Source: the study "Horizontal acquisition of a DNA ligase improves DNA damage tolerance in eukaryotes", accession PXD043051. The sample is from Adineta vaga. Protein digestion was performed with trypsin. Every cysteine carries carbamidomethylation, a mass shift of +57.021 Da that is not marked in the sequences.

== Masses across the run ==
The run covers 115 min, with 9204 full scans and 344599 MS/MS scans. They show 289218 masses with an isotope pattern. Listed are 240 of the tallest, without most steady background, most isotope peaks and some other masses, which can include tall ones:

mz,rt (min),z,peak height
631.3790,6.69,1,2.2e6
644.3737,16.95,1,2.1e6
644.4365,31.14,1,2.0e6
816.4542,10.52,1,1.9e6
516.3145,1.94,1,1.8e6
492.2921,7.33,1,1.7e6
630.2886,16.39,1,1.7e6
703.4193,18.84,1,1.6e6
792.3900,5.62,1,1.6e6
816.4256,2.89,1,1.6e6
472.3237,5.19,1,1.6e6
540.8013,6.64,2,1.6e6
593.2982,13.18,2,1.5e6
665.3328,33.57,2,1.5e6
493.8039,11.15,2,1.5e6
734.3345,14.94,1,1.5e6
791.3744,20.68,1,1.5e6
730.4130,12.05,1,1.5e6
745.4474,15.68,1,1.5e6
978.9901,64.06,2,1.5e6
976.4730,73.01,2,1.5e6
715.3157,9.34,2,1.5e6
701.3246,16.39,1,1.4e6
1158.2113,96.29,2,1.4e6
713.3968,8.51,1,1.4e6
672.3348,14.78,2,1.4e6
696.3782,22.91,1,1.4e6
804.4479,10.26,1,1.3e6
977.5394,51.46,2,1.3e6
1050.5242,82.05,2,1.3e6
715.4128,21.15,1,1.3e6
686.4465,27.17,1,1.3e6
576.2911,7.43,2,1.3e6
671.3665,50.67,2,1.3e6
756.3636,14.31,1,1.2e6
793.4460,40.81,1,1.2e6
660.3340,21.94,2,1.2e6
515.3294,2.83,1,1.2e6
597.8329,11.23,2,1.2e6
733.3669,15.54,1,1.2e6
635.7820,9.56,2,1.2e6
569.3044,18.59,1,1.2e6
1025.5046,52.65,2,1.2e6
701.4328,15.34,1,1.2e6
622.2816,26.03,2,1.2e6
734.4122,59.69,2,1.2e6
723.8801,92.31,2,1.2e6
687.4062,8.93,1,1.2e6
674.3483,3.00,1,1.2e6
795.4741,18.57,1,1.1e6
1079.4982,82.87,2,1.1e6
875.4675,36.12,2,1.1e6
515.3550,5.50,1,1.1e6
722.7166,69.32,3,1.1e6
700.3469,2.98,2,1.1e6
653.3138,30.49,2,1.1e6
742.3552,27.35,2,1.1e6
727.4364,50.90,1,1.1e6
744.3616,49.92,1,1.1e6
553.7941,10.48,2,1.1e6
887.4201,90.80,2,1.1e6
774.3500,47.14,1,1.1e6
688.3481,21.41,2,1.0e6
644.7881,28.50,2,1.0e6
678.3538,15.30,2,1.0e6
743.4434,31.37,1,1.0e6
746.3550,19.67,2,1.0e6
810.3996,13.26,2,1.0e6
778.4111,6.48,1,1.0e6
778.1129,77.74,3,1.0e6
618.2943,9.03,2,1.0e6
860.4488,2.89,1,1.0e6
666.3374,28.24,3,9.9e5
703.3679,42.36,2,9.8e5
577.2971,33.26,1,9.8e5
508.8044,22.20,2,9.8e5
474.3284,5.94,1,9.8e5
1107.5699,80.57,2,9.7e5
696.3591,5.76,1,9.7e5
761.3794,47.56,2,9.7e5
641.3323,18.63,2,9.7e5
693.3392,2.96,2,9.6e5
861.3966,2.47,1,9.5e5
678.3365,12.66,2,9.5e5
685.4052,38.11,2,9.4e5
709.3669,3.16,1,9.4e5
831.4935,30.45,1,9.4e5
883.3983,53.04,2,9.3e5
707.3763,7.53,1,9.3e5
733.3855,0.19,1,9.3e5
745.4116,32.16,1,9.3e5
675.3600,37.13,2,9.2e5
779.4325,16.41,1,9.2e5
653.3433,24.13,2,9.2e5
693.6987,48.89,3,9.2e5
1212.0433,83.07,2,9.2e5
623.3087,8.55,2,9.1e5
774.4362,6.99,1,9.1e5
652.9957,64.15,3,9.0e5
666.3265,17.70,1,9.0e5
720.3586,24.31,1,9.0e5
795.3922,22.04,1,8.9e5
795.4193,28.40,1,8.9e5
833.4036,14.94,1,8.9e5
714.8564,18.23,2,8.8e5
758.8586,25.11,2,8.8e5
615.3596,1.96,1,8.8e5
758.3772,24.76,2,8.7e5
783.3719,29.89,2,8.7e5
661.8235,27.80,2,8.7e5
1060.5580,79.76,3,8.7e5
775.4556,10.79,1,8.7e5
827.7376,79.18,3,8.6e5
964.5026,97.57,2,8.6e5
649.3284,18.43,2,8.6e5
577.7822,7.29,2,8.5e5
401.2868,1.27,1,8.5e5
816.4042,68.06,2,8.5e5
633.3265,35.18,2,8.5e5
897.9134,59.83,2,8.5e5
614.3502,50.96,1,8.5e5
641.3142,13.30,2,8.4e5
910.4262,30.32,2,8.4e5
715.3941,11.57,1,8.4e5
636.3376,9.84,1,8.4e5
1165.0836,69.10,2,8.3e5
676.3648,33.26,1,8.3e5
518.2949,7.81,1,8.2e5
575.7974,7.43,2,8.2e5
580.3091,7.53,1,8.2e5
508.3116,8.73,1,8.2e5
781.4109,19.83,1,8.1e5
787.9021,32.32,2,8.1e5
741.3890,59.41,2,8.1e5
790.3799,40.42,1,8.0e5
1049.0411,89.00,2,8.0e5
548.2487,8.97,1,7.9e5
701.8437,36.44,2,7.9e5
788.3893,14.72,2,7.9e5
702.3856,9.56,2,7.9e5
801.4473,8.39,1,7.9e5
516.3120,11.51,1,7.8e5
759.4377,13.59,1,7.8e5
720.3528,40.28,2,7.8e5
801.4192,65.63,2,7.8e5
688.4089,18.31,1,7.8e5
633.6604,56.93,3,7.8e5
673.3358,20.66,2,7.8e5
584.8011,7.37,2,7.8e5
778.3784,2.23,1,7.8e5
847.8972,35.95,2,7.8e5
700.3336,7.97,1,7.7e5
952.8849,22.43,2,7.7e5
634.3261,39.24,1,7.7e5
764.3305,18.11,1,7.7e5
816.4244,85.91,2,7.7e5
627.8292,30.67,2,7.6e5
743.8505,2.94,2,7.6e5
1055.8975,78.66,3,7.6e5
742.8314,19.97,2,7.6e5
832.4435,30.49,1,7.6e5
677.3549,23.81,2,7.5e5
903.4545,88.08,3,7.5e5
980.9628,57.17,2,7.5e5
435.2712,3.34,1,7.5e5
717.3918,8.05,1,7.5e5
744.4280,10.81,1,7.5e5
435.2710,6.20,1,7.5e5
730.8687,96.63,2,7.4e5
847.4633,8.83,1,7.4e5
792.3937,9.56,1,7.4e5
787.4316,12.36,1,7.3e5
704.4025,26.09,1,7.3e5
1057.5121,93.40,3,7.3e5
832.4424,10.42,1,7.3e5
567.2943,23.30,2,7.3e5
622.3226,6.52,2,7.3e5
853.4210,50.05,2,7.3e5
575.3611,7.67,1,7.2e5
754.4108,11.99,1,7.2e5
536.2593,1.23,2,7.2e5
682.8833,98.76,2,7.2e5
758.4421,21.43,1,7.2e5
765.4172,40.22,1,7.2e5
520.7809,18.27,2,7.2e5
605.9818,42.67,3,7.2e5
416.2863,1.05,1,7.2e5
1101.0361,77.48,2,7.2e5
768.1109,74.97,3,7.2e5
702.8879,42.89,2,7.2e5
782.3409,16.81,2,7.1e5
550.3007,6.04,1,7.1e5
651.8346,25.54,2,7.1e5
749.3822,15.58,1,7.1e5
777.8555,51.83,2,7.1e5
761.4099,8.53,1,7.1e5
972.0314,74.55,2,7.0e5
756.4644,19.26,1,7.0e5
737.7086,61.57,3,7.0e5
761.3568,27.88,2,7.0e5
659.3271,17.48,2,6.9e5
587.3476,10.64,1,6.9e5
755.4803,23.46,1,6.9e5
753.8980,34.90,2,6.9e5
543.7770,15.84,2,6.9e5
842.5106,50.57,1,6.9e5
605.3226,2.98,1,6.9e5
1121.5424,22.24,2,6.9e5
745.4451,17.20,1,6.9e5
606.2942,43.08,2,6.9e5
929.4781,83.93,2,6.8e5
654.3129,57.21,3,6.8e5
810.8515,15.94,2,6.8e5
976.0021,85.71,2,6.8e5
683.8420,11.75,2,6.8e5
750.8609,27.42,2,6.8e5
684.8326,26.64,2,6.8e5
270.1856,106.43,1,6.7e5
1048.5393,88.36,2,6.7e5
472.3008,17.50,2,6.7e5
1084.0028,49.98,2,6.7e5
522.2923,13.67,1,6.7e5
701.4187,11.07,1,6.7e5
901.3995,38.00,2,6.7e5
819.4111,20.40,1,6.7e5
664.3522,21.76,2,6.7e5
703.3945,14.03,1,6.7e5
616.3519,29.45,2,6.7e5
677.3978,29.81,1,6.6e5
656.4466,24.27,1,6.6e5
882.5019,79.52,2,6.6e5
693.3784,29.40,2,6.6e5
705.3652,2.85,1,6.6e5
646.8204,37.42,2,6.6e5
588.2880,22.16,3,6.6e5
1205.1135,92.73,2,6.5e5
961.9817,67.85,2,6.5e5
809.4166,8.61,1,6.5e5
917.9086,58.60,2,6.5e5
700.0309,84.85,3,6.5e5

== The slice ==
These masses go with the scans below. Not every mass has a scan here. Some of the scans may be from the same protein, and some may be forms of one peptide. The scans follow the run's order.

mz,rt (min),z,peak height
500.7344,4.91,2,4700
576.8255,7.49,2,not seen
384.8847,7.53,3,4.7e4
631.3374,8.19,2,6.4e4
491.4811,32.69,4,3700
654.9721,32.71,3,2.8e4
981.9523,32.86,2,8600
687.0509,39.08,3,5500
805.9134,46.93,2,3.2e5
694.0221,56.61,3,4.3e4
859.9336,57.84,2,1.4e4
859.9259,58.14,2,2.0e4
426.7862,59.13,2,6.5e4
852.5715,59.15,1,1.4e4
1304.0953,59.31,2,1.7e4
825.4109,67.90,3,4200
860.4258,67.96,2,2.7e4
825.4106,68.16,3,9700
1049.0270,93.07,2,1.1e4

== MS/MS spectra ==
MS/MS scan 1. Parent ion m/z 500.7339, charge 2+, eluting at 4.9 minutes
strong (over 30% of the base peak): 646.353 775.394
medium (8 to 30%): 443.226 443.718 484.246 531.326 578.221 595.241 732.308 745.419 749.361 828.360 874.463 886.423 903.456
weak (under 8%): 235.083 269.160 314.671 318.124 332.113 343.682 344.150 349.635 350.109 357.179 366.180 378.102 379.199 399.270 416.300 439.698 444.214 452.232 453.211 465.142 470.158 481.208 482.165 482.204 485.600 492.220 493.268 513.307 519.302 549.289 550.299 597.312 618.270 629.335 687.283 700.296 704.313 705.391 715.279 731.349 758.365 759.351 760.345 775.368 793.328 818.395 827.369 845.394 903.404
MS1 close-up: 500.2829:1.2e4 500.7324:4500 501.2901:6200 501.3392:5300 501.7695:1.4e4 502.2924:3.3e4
Fragment annotation: 269.160 (y2 +LH) | 519.302 (y4 +LH) | 749.361 (y6 +DD) | 886.423 (y7 +H) | 443.718 (y7^2+) | 482.165 (b4) | 595.241 (b5 +L) | 732.308 (b6 +H) | 845.394 (b7 +L) | 731.349 (y6-H2O) | 366.180 (y6-H2O^2+) | 235.083 (b2-NH3) | 350.109 (b3-NH3) | 465.142 (b4-NH3) | 578.221 (b5-NH3) | 715.279 (b6-NH3) | 827.369 (b7-H2O) | 828.360 (b7-NH3) | 704.313 (a6) | 492.220 (precursor-NH3^2+) | 344.150 (internal DDL) | 481.208 (internal HDDL)
First choice: NHDDLHLH
Conf.: firm
Other possibilities: none in contention
Protein: C2 domain-containing protein (EDS130_LOCUS28705, A0A815GKV9, Adineta ricciae)

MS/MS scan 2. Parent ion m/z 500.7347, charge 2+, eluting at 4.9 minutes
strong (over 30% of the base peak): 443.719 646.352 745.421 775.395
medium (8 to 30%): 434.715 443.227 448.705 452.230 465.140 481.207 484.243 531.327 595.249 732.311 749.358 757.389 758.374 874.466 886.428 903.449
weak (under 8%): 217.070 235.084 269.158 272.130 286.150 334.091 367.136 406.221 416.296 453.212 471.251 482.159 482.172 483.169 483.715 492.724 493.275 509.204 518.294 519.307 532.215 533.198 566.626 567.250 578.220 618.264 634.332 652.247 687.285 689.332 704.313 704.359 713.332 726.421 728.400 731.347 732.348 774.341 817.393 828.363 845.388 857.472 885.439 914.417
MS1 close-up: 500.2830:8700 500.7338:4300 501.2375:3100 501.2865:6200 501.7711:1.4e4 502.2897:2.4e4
The same precursor as scan 1 and at about the same time. The peaks in common include scan 1's b5, b6, b7, y2, y4, y6, y7 and y7^2+.
Fragment annotation: 269.158 (y2 +LH) | 406.221 (y3 +H) | 519.307 (y4 +L) | 634.332 (y5 +D) | 749.358 (y6 +D) | 886.428 (y7 +H) | 443.719 (y7^2+) | 367.136 (b3 +NHD) | 482.159 (b4 +D) | 595.249 (b5 +L) | 732.311 (b6 +H) | 845.388 (b7 +L) | 731.347 (y6-H2O) | 434.715 (y7-H2O^2+) | 235.084 (b2-NH3) | 465.140 (b4-NH3) | 578.220 (b5-NH3) | 828.363 (b7-NH3) | 567.250 (a5) | 704.313 (a6) | 817.393 (a7) | 481.207 (internal HDDL)
First choice: NHDDLHLH
Conf.: firm
Other possibilities: none in contention
Protein: C2 domain-containing protein (EDS130_LOCUS28705, A0A815GKV9, Adineta ricciae)

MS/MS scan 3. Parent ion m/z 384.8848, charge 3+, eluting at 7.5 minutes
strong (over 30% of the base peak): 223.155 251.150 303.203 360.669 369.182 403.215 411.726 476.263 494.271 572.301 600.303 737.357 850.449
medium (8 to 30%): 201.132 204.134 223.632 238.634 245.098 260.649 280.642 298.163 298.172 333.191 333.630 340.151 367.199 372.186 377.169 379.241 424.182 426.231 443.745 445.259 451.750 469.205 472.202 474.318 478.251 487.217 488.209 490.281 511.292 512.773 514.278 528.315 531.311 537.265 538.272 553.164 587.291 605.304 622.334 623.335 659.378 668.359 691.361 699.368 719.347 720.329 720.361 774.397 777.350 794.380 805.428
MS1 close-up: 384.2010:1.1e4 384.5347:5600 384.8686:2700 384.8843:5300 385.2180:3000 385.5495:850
Fragment annotation: 204.134 (y2 +GK) | 303.203 (y3 +V) | 531.311 (y5 +DI) | 659.378 (y6 +Q) | 774.397 (y7 +D) | 451.750 (y8^2+ +K) | 251.150 (b2 +HL) | 379.241 (b3 +K) | 494.271 (b4 +D) | 622.334 (b5 +Q) | 737.357 (b6 +D) | 369.182 (b6^2+) | 850.449 (b7 +I) | 476.263 (b4-H2O) | 238.634 (b4-H2O^2+) | 605.304 (b5-NH3) | 719.347 (b6-H2O) | 720.329 (b6-NH3) | 360.669 (b6-NH3^2+) | 223.155 (a2) | 372.186 (internal KDQ) | 472.202 (internal DQDI) | 487.217 (internal KDQD)
First choice: HLKDQDIVGK
Conf.: firm
Other possibilities: none in contention
Protein: C2 domain-containing protein (EDS130_LOCUS28705, A0A815GKV9, Adineta ricciae)

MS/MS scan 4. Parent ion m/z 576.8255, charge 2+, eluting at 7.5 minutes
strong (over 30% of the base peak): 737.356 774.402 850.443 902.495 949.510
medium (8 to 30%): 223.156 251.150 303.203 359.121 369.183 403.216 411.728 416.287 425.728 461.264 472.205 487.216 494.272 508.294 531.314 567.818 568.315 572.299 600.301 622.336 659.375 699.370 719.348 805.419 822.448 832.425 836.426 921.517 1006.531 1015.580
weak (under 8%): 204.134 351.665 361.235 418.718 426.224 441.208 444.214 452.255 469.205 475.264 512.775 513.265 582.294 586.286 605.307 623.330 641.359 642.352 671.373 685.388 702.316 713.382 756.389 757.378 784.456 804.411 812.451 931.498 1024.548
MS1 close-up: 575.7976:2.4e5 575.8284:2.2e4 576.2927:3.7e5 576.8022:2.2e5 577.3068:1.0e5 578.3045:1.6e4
The same neutral mass as scan 3, at another charge and at about the same time. The peaks in common include scan 3's b6, b6^2+, b7, y2, y3, y5, y6 and y7.
Fragment annotation: 204.134 (y2 +GK) | 303.203 (y3 +V) | 416.287 (y4 +I) | 531.314 (y5 +D) | 659.375 (y6 +Q) | 774.402 (y7 +D) | 902.495 (y8 +K) | 1015.580 (y9 +L) | 508.294 (y9^2+) | 251.150 (b2 +HL) | 494.272 (b4 +KD) | 622.336 (b5 +Q) | 737.356 (b6 +D) | 369.183 (b6^2+) | 850.443 (b7 +I) | 425.728 (b7^2+) | 949.510 (b8 +V) | 475.264 (b8^2+) | 1006.531 (b9 +G) | 641.359 (y6-H2O) | 642.352 (y6-NH3) | 756.389 (y7-H2O) | 757.378 (y7-NH3) | 361.235 (b3-H2O) | 605.307 (b5-NH3) | 719.348 (b6-H2O) | 832.425 (b7-H2O) | 931.498 (b8-H2O) | 223.156 (a2) | 822.448 (a7) | 921.517 (a8) | 567.818 (precursor-H2O^2+) | 568.315 (precursor-NH3^2+) | 359.121 (internal DQD) | 472.205 (internal DQDI) | 487.216 (internal KDQD)
First choice: HLKDQDIVGK
Conf.: firm
Other possibilities: none in contention
Protein: C2 domain-containing protein (EDS130_LOCUS28705, A0A815GKV9, Adineta ricciae)

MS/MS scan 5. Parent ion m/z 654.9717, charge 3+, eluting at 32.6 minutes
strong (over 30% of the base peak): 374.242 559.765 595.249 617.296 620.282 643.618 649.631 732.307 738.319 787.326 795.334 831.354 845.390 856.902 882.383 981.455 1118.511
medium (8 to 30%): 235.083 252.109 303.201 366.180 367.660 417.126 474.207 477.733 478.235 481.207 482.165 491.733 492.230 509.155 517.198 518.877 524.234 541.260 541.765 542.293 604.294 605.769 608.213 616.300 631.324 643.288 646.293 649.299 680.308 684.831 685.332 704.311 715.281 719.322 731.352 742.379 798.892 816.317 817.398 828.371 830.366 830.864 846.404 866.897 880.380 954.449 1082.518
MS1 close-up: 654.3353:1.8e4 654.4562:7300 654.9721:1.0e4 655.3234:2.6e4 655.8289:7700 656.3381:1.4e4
Relative to scan 2, the neutral mass is about 962.44 Da heavier. Recurring here: scan 2's b4, b5, b6 and b7.
Fragment annotation: 303.201 (y3 +VGK) | 374.242 (y4 +A) | 604.294 (y6 +DD) | 719.322 (y7 +D) | 882.383 (y8 +Y) | 981.455 (y9 +V) | 1118.511 (y10 +H) | 559.765 (y10^2+) | 616.300 (y11^2+ +L) | 684.831 (y12^2+ +H) | 798.892 (y14^2+ +DL) | 252.109 (b2 +NH) | 482.165 (b4 +DD) | 595.249 (b5 +L) | 732.307 (b6 +H) | 845.390 (b7 +L) | 491.733 (b8^2+ +H) | 541.260 (b9^2+ +V) | 680.308 (b11^2+ +YD) | 795.334 (b13^2+ +DD) | 830.864 (b14^2+ +A) | 880.380 (b15^2+ +V) | 235.083 (b2-NH3) | 715.281 (b6-NH3) | 828.371 (b7-NH3) | 704.311 (a6) | 817.398 (a7) | 649.299 (precursor-NH3^3+) | 366.180 (internal DLH) | 417.126 (internal DDDA) | 481.207 (internal HDDL) | 509.155 (internal YDDD) | 685.332 (y12^2+ M+1)
First choice: NHDDLHLHVYDDDAVGK
Conf.: firm
Other possibilities: none in contention
Protein: C2 domain-containing protein (EDS130_LOCUS28705, A0A815GKV9, Adineta ricciae)

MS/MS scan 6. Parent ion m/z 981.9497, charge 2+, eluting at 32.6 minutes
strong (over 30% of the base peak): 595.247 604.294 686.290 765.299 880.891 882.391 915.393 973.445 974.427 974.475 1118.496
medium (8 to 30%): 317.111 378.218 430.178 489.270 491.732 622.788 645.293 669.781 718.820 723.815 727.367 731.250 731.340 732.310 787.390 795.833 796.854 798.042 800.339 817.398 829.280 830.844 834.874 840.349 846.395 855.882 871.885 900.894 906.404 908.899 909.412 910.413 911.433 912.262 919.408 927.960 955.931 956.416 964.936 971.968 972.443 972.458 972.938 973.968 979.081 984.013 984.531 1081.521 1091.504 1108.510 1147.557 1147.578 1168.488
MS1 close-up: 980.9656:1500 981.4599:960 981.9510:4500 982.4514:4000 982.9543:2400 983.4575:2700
The same neutral mass as scan 5, at another charge and at about the same time. Recurring here: that scan's b5, b6, b8^2+, y6, y8 and y10.
Fragment annotation: 489.270 (y5) | 604.294 (y6 +D) | 882.391 (y8 +YD) | 1118.496 (y10 +HV) | 595.247 (b5) | 732.310 (b6 +H) | 491.732 (b8^2+ +LH) | 1081.521 (b9 +V) | 622.788 (b10^2+ +Y) | 830.844 (b14^2+) | 908.899 (b16^2+ +VG) | 871.885 (b15-NH3^2+) | 972.938 (precursor-H2O^2+) | 973.445 (precursor-NH3^2+)
First choice: NHDDLHLHVYDDDAVGK
Conf.: firm
Other possibilities: none in contention
Protein: C2 domain-containing protein (EDS130_LOCUS28705, A0A815GKV9, Adineta ricciae)

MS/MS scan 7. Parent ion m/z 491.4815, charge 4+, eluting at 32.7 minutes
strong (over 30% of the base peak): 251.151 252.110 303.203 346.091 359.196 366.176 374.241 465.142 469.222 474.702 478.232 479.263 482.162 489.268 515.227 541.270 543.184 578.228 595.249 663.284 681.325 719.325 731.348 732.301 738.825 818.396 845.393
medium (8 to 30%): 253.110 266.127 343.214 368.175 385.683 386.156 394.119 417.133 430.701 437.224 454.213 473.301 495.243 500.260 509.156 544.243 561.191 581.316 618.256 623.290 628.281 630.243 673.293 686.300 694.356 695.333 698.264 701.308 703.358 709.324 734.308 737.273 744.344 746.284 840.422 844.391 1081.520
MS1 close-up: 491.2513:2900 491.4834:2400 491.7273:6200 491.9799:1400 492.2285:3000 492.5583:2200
The same neutral mass as scan 5, in a different charge state and at about the same time. Recurring here: scan 5's b4, b5, b6, b7, b9^2+, y3, y4 and y7.
Fragment annotation: 303.203 (y3 +VGK) | 374.241 (y4 +A) | 489.268 (y5 +D) | 719.325 (y7 +DD) | 252.110 (b2 +NH) | 482.162 (b4 +DD) | 595.249 (b5 +L) | 732.301 (b6 +H) | 845.393 (b7 +L) | 1081.520 (b9 +HV) | 541.270 (b9^2+) | 701.308 (y7-H2O) | 465.142 (b4-NH3) | 578.228 (b5-NH3) | 346.091 (internal DDD) | 366.176 (internal DLH) | 479.263 (internal DLHL) | 509.156 (internal YDDD) | 515.227 (internal HVYD)
First choice: NHDDLHLHVYDDDAVGK
Conf.: firm
Other possibilities: none in contention
Protein: C2 domain-containing protein (EDS130_LOCUS28705, A0A815GKV9, Adineta ricciae)

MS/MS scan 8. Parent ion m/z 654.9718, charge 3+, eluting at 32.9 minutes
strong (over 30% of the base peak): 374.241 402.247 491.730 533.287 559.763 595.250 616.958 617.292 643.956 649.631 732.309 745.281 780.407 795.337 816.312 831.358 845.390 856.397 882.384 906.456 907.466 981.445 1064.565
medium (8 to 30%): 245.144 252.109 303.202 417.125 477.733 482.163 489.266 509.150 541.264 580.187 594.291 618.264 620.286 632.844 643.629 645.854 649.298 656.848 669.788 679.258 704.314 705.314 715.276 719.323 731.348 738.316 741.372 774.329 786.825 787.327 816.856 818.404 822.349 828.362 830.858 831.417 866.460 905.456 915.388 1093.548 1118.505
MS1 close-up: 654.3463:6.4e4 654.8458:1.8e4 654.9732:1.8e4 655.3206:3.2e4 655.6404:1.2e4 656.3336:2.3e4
Same precursor as scan 5 and at about the same time. The peaks in common include that scan's b14^2+, y3, y4, y7, y8, y9, y10 and y10^2+.
Fragment annotation: 303.202 (y3 +VGK) | 374.241 (y4 +A) | 489.266 (y5 +D) | 719.323 (y7 +DD) | 882.384 (y8 +Y) | 981.445 (y9 +V) | 1118.505 (y10 +H) | 559.763 (y10^2+) | 741.372 (y13^2+ +LHL) | 856.397 (y15^2+ +DD) | 616.958 (y16^3+ +H) | 252.109 (b2 +NH) | 482.163 (b4 +DD) | 595.250 (b5 +L) | 732.309 (b6 +H) | 845.390 (b7 +L) | 491.730 (b8^2+ +H) | 541.264 (b9^2+ +V) | 795.337 (b13^2+) | 830.858 (b14^2+ +A) | 715.276 (b6-NH3) | 828.362 (b7-NH3) | 786.825 (b13-NH3^2+) | 822.349 (b14-NH3^2+) | 704.314 (a6) | 649.298 (precursor-NH3^3+) | 417.125 (internal DDDA) | 509.150 (internal YDDD) | 617.292 (y16^3+ M+1) | 787.327 (b13-NH3^2+ M+1) | 831.358 (b14^2+ M+1)
First choice: NHDDLHLHVYDDDAVGK
Conf.: firm
Other possibilities: none in contention
Protein: C2 domain-containing protein (EDS130_LOCUS28705, A0A815GKV9, Adineta ricciae)

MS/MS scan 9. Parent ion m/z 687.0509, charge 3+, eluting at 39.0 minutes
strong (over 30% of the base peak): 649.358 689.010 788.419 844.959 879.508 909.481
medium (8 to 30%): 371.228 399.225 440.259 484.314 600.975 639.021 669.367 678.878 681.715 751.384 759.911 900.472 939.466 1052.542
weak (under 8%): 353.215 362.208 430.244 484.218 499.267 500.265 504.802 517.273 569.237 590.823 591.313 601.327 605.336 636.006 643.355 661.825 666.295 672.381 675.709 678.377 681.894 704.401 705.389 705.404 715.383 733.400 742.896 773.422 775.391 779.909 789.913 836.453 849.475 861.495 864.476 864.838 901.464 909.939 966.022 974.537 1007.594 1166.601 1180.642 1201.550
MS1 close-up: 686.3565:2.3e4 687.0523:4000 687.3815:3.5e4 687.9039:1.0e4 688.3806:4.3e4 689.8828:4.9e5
Fragment annotation: -
First choice: not identified

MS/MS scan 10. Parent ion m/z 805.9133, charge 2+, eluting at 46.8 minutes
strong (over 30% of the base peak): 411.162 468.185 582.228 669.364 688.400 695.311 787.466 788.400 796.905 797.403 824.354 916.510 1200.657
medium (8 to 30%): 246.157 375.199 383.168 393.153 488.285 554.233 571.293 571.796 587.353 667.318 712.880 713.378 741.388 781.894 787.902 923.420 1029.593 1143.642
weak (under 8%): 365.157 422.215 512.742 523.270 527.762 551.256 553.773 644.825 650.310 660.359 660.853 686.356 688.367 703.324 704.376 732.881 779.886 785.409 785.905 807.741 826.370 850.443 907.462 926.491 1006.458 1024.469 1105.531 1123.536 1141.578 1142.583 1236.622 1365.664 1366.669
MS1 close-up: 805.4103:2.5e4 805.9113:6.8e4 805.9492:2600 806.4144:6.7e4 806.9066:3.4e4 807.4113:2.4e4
Fragment annotation: 246.157 (y2 +AR) | 375.199 (y3 +E) | 587.353 (y5 +IV) | 1143.642 (y10) | 1200.657 (y11 +G) | 669.364 (y12^2+ +H) | 712.880 (y13^2+ +S) | 741.388 (y14^2+ +G) | 411.162 (b4) | 468.185 (b5 +G) | 1024.469 (b10) | 512.742 (b10^2+) | 1236.622 (b12 +IV) | 1365.664 (b13 +E) | 660.359 (y12-H2O^2+) | 660.853 (y12-NH3^2+) | 732.881 (y14-NH3^2+) | 393.153 (b4-H2O) | 1006.458 (b10-H2O) | 383.168 (a4) | 796.905 (precursor-H2O^2+) | 797.403 (precursor-NH3^2+) | 713.378 (y13^2+ M+1) | 1366.669 (b13 M+1)
First choice: (ac)-SGSHGTLEVNIVEAR
Conf.: tentative
Other possibilities: (ac)-SGSHGTLEVNVIEAR - speculative
Two adjacent residues could be the other way round.
Protein: a variant or close relative of C2 domain-containing protein (EDS130_LOCUS28705, A0A815GKV9, Adineta ricciae), if the peptide is right

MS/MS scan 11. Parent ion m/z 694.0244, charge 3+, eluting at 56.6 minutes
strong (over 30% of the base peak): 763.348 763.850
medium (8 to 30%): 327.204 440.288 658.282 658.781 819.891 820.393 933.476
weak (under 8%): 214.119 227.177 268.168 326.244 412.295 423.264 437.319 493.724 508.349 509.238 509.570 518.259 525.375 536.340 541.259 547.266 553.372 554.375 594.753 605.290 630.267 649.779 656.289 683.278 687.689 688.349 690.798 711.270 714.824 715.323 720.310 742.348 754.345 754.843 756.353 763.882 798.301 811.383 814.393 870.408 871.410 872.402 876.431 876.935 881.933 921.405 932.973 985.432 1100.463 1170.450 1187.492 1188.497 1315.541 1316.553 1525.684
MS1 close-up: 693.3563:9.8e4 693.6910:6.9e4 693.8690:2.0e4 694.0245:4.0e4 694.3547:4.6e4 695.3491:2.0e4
Fragment annotation: -
First choice: not identified
Part of the spectrum fits: NVLLLPIGASDDGAHSQNEK (3+), giving 214.119 (b2) | 327.204 (b3) | 440.288 (b4) | 518.259 (y4) | 553.372 (b5) | 605.290 (y5) | 742.348 (y6) | 870.408 (y8) | 985.432 (y9) | 1100.463 (y10) | 1187.492 (y11) | 1525.684 (y15)

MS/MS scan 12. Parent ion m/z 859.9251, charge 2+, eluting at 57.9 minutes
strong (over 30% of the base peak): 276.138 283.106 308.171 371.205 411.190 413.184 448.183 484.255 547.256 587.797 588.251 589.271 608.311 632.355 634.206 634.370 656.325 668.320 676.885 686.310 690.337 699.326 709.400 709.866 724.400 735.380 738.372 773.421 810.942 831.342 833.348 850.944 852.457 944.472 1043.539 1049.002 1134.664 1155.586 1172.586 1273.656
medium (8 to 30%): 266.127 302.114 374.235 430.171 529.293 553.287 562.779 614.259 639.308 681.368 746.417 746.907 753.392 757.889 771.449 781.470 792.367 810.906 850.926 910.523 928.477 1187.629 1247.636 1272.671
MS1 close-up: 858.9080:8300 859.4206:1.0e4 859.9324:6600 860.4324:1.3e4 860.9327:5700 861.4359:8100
Fragment annotation: 668.320 (y5) | 944.472 (y7 +YL) | 1043.539 (y8 +V) | 1172.586 (y9 +E) | 709.866 (y11^2+ +FV) | 448.183 (b4) | 547.256 (b5 +V) | 283.106 (b3-H2O) | 430.171 (b4-H2O) | 639.308 (b11-NH3^2+)
First choice: NDAFVEVYLDKDYK
Conf.: firm
Other possibilities: none in contention
Protein: C2 domain-containing protein (EDS130_LOCUS28705, A0A815GKV9, Adineta ricciae)

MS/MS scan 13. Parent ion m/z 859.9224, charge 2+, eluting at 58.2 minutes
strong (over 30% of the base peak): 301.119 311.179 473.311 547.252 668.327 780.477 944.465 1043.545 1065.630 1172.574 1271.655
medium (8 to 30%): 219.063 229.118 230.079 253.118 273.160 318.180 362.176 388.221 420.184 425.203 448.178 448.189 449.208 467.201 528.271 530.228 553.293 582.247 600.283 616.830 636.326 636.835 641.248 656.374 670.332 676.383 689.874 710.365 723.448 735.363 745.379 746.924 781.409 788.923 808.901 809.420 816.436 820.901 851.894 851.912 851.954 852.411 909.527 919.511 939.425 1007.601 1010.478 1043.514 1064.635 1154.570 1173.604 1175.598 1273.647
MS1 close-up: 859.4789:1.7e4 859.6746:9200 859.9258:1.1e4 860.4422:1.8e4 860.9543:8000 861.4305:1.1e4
Same precursor as scan 12 and at about the same time. The peaks in common include scan 12's b4, b5, y5, y7, y8 and y9.
Fragment annotation: 425.203 (y3 +DYK) | 553.293 (y4 +K) | 668.327 (y5 +D) | 781.409 (y6 +L) | 944.465 (y7 +Y) | 1043.545 (y8 +V) | 1172.574 (y9 +E) | 1271.655 (y10 +V) | 636.326 (y10^2+) | 745.379 (y12^2+ +AF) | 230.079 (b2 +ND) | 301.119 (b3 +A) | 448.178 (b4 +F) | 547.252 (b5 +V) | 1154.570 (y9-H2O) | 530.228 (b5-NH3) | 420.184 (a4) | 318.180 (internal AFV)
First choice: NDAFVEVYLDKDYK
Conf.: firm
Other possibilities: none in contention
Protein: C2 domain-containing protein (EDS130_LOCUS28705, A0A815GKV9, Adineta ricciae)

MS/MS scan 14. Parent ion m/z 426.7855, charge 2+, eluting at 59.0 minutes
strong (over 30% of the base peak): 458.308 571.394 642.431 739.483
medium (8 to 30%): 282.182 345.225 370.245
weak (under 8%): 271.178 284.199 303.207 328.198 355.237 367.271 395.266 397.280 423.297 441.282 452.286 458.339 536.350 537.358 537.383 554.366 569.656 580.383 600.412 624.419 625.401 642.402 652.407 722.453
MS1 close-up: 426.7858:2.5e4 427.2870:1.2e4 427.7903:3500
Fragment annotation: 345.225 (y3 +GLR) | 458.308 (y4 +L) | 571.394 (y5 +L) | 642.431 (y6 +A) | 739.483 (y7 +P) | 370.245 (y7^2+) | 282.182 (b3 +LPA) | 395.266 (b4 +L) | 271.178 (y2-NH3) | 328.198 (y3-NH3) | 441.282 (y4-NH3) | 554.366 (y5-NH3) | 625.401 (y6-NH3) | 722.453 (y7-NH3) | 367.271 (a4) | 284.199 (internal LLG) | 355.237 (internal ALLG) | 397.280 (internal LLGL) | 452.286 (internal PALLG)
First choice: LPALLGLR
Conf.: firm
Other possibilities: none in contention
Protein: C2 domain-containing protein (EDS130_LOCUS28705, A0A815GKV9, Adineta ricciae)

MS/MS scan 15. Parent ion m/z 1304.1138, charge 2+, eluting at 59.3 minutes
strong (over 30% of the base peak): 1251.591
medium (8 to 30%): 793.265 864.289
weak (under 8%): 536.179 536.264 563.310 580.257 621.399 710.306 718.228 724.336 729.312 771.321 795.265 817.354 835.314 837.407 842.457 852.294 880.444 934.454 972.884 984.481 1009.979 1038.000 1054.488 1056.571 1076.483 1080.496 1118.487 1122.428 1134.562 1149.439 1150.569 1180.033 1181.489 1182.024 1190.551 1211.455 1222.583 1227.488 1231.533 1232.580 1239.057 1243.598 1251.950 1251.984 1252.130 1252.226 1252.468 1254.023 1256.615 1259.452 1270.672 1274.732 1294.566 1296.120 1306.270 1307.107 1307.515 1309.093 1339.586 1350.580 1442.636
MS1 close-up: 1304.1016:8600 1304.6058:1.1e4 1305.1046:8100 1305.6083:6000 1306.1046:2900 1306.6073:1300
Fragment annotation: -
First choice: none found

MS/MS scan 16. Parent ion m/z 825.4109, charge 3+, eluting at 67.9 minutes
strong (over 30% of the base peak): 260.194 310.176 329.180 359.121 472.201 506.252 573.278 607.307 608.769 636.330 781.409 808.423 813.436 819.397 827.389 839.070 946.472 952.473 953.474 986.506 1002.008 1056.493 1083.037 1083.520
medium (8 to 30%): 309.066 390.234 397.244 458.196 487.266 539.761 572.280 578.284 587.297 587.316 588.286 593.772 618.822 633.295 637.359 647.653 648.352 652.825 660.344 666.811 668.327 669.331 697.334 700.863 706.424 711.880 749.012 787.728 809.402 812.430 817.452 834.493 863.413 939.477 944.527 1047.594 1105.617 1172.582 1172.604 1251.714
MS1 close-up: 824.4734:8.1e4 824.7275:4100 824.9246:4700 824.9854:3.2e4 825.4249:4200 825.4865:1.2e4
Relative to scan 13, the neutral mass is about 755.38 Da heavier. The peaks in common include scan 13's y5, y6, y9 and y10^2+. Shifted by that mass: that scan's b3 to 1056.493 (b10 here).
Fragment annotation: 310.176 (y2 +YK) | 668.327 (y5 +DKD) | 781.409 (y6 +L) | 1172.582 (y9 +EVY) | 636.330 (y10^2+ +V) | 952.473 (y16^2+) | 1002.008 (y17^2+ +V) | 359.121 (b3 +DQD) | 472.201 (b4 +I) | 1056.493 (b10) | 1083.037 (b19^2+) | 578.284 (y9-NH3^2+) | 700.863 (y11-H2O^2+) | 593.772 (b11-NH3^2+) | 819.397 (precursor-H2O^3+)
First choice: DQDIVGKNDAFVEVYLDKDYK
Conf.: good
Other possibilities: none in contention
Protein: C2 domain-containing protein (EDS130_LOCUS28705, A0A815GKV9, Adineta ricciae)

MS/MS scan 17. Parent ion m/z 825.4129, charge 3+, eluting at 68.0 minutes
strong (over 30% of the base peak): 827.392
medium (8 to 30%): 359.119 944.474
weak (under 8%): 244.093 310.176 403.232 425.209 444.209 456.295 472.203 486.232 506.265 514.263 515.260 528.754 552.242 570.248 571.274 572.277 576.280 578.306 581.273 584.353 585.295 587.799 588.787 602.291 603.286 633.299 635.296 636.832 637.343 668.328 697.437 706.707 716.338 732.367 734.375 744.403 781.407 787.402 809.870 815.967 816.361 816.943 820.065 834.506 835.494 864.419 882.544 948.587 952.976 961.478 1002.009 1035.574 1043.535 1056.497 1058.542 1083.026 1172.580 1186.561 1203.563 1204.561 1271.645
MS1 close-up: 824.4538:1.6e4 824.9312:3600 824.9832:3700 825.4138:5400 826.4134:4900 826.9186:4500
The same precursor as scan 16 and at about the same time. The peaks in common include that scan's b4, b10, b19^2+, y2, y5, y6, y9 and y17^2+.
Fragment annotation: 310.176 (y2 +YK) | 425.209 (y3 +D) | 668.328 (y5 +DK) | 781.407 (y6 +L) | 944.474 (y7 +Y) | 1043.535 (y8 +V) | 1172.580 (y9 +E) | 1271.645 (y10 +V) | 1002.009 (y17^2+) | 1058.542 (y18^2+ +I) | 244.093 (b2 +DQ) | 359.119 (b3 +D) | 472.203 (b4 +I) | 571.274 (b5 +V) | 1056.497 (b10) | 528.754 (b10^2+) | 1203.563 (b11 +F) | 602.291 (b11^2+) | 716.338 (b13^2+ +VE) | 961.478 (b17^2+) | 1083.026 (b19^2+ +KD) | 1186.561 (b11-NH3) | 444.209 (a4) | 1204.561 (b11 M+1)
First choice: DQDIVGKNDAFVEVYLDKDYK
Conf.: firm
Other possibilities: none in contention
Protein: C2 domain-containing protein (EDS130_LOCUS28705, A0A815GKV9, Adineta ricciae)

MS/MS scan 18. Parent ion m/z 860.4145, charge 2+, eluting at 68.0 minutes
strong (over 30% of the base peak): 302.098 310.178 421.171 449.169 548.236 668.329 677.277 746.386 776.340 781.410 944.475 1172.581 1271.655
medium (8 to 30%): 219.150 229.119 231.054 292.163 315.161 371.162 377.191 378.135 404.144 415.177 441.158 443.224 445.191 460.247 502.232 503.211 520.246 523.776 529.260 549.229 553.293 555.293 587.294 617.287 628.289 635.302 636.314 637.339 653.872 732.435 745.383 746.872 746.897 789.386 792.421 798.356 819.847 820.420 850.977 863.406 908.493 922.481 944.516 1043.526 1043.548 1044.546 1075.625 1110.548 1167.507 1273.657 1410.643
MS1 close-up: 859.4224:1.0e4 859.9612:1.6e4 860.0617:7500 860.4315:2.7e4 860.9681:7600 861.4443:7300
Compared with scan 12, this peptide measures about 0.98 Da heavier. Recurring here: that scan's y5, y7, y8 and y9. Shifted by that mass: scan 12's b4 to 449.169, b5 to 548.236.
Fragment annotation: 310.178 (y2 +YK) | 553.293 (y4 +KD) | 668.329 (y5 +D) | 781.410 (y6 +L) | 944.475 (y7 +Y) | 1043.548 (y8 +V) | 1172.581 (y9 +E) | 1271.655 (y10 +V) | 745.383 (y12^2+ +AF) | 302.098 (b3 +N(deam)DA) | 449.169 (b4 +F) | 548.236 (b5 +V) | 677.277 (b6 +E) | 776.340 (b7 +V) | 1167.507 (b10 +YLD) | 1410.643 (b12 +KD) | 421.171 (a4) | 229.119 (internal VE) | 1044.546 (y8 M+1)
First choice: N(deam)DAFVEVYLDKDYK
Conf.: firm
Other possibilities: none in contention
Protein: C2 domain-containing protein (EDS130_LOCUS28705, A0A815GKV9, Adineta ricciae)

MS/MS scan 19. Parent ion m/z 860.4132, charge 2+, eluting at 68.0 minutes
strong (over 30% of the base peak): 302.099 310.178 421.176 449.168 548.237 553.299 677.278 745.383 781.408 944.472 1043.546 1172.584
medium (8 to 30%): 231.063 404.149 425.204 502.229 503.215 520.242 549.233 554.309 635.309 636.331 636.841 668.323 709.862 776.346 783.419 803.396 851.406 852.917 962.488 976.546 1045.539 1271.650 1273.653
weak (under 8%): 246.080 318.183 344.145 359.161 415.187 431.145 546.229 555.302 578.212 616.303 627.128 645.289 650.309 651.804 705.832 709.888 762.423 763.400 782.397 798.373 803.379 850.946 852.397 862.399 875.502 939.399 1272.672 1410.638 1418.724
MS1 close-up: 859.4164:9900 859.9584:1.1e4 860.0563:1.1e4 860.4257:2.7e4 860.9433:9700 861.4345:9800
Same precursor as scan 18 and at about the same time. Recurring here: that scan's y4, y5, y6, y7, y8, y9, y10 and y12^2+.
Fragment annotation: 310.178 (y2 +YK) | 425.204 (y3 +D) | 553.299 (y4 +K) | 668.323 (y5 +D) | 781.408 (y6 +L) | 944.472 (y7 +Y) | 1043.546 (y8 +V) | 1172.584 (y9 +E) | 1271.650 (y10 +V) | 636.331 (y10^2+) | 1418.724 (y11 +F) | 709.862 (y11^2+) | 745.383 (y12^2+ +A) | 231.063 (b2 +N(deam)D) | 302.099 (b3 +A) | 449.168 (b4 +F) | 548.237 (b5 +V) | 677.278 (b6 +E) | 776.346 (b7 +V) | 939.399 (b8 +Y) | 1410.638 (b12) | 705.832 (b12^2+) | 650.309 (y5-H2O) | 763.400 (y6-H2O) | 520.242 (a5) | 851.406 (precursor-H2O^2+) | 318.183 (internal AFV)
First choice: N(deam)DAFVEVYLDKDYK
Conf.: firm
Other possibilities: none in contention
Protein: C2 domain-containing protein (EDS130_LOCUS28705, A0A815GKV9, Adineta ricciae)

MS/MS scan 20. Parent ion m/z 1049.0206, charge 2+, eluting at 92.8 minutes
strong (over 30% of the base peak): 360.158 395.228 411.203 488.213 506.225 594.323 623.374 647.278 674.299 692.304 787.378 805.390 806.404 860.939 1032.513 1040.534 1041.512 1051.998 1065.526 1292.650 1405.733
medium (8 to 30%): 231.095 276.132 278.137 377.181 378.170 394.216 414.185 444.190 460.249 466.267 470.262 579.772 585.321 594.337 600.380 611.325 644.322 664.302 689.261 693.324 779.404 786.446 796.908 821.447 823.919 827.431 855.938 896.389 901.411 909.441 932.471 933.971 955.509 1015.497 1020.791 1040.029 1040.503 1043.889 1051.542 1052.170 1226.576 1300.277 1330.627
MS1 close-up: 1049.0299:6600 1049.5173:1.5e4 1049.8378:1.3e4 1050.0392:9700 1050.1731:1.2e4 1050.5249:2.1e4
Fragment annotation: 395.228 (y3 +FTK) | 466.267 (y4 +A) | 594.323 (y5 +Q) | 821.447 (y7 +NI) | 1065.526 (y9 +ED) | 1292.650 (y11 +NI) | 1405.733 (y12 +L) | 933.971 (y15^2+ +FQW) | 231.095 (b2 +ET) | 378.170 (b3 +F) | 506.225 (b4 +Q) | 692.304 (b5 +W) | 805.390 (b6 +L) | 1032.513 (b8 +NI) | 360.158 (b3-H2O) | 488.213 (b4-H2O) | 674.299 (b5-H2O) | 787.378 (b6-H2O) | 901.411 (b7-H2O) | 1015.497 (b8-NH3) | 1040.503 (precursor-NH3^2+) | 276.132 (internal FQ) | 377.181 (internal TFQ) | 470.262 (internal LNIE)
First choice: ETFQWLNIEDNIQAFTK
Conf.: firm
Other possibilities: none in contention
Protein: ABC1 atypical kinase-like domain-containing protein (EDS130_LOCUS21170, A0A815X5K1, Adineta ricciae)

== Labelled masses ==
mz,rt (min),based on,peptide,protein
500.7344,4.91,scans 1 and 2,NHDDLHLH,C2 domain-containing protein (A0A815GKV9)
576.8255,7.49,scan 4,HLKDQDIVGK,C2 domain-containing protein (A0A815GKV9)
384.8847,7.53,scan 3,HLKDQDIVGK,C2 domain-containing protein (A0A815GKV9)
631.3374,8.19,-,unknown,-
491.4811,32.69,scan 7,NHDDLHLHVYDDDAVGK,C2 domain-containing protein (A0A815GKV9)
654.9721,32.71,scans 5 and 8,NHDDLHLHVYDDDAVGK,C2 domain-containing protein (A0A815GKV9)
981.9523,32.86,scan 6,NHDDLHLHVYDDDAVGK,C2 domain-containing protein (A0A815GKV9)
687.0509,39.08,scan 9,unknown,-
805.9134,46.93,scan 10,(ac)-SGSHGTLEVNIVEAR (uncertain),"a variant or close relative of C2 domain-containing protein (A0A815GKV9), if the peptide is right"
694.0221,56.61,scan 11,unknown,-
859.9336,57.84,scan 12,NDAFVEVYLDKDYK,C2 domain-containing protein (A0A815GKV9)
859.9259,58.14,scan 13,NDAFVEVYLDKDYK,C2 domain-containing protein (A0A815GKV9)
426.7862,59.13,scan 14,LPALLGLR,C2 domain-containing protein (A0A815GKV9)
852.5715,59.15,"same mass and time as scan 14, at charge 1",LPALLGLR,C2 domain-containing protein (A0A815GKV9)
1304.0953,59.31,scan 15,unknown,-
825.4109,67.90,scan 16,DQDIVGKNDAFVEVYLDKDYK,C2 domain-containing protein (A0A815GKV9)
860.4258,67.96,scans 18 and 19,N(deam)DAFVEVYLDKDYK,C2 domain-containing protein (A0A815GKV9)
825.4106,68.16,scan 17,DQDIVGKNDAFVEVYLDKDYK,C2 domain-containing protein (A0A815GKV9)
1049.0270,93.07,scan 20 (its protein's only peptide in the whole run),ETFQWLNIEDNIQAFTK,ABC1 atypical kinase-like domain-containing protein (A0A815X5K1) (rests on one peptide)

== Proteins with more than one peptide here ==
- Scans 1, 2, 3, 4, 5, 6, 7, 8, 12, 13, 14, 16, 17, 18 and 19: 6 peptides of C2 domain-containing protein (EDS130_LOCUS28705, A0A815GKV9, Adineta ricciae). These scans cover residues 17-40, 65-81 and 107-114 of its 127 residues. Scan 10 may belong here too.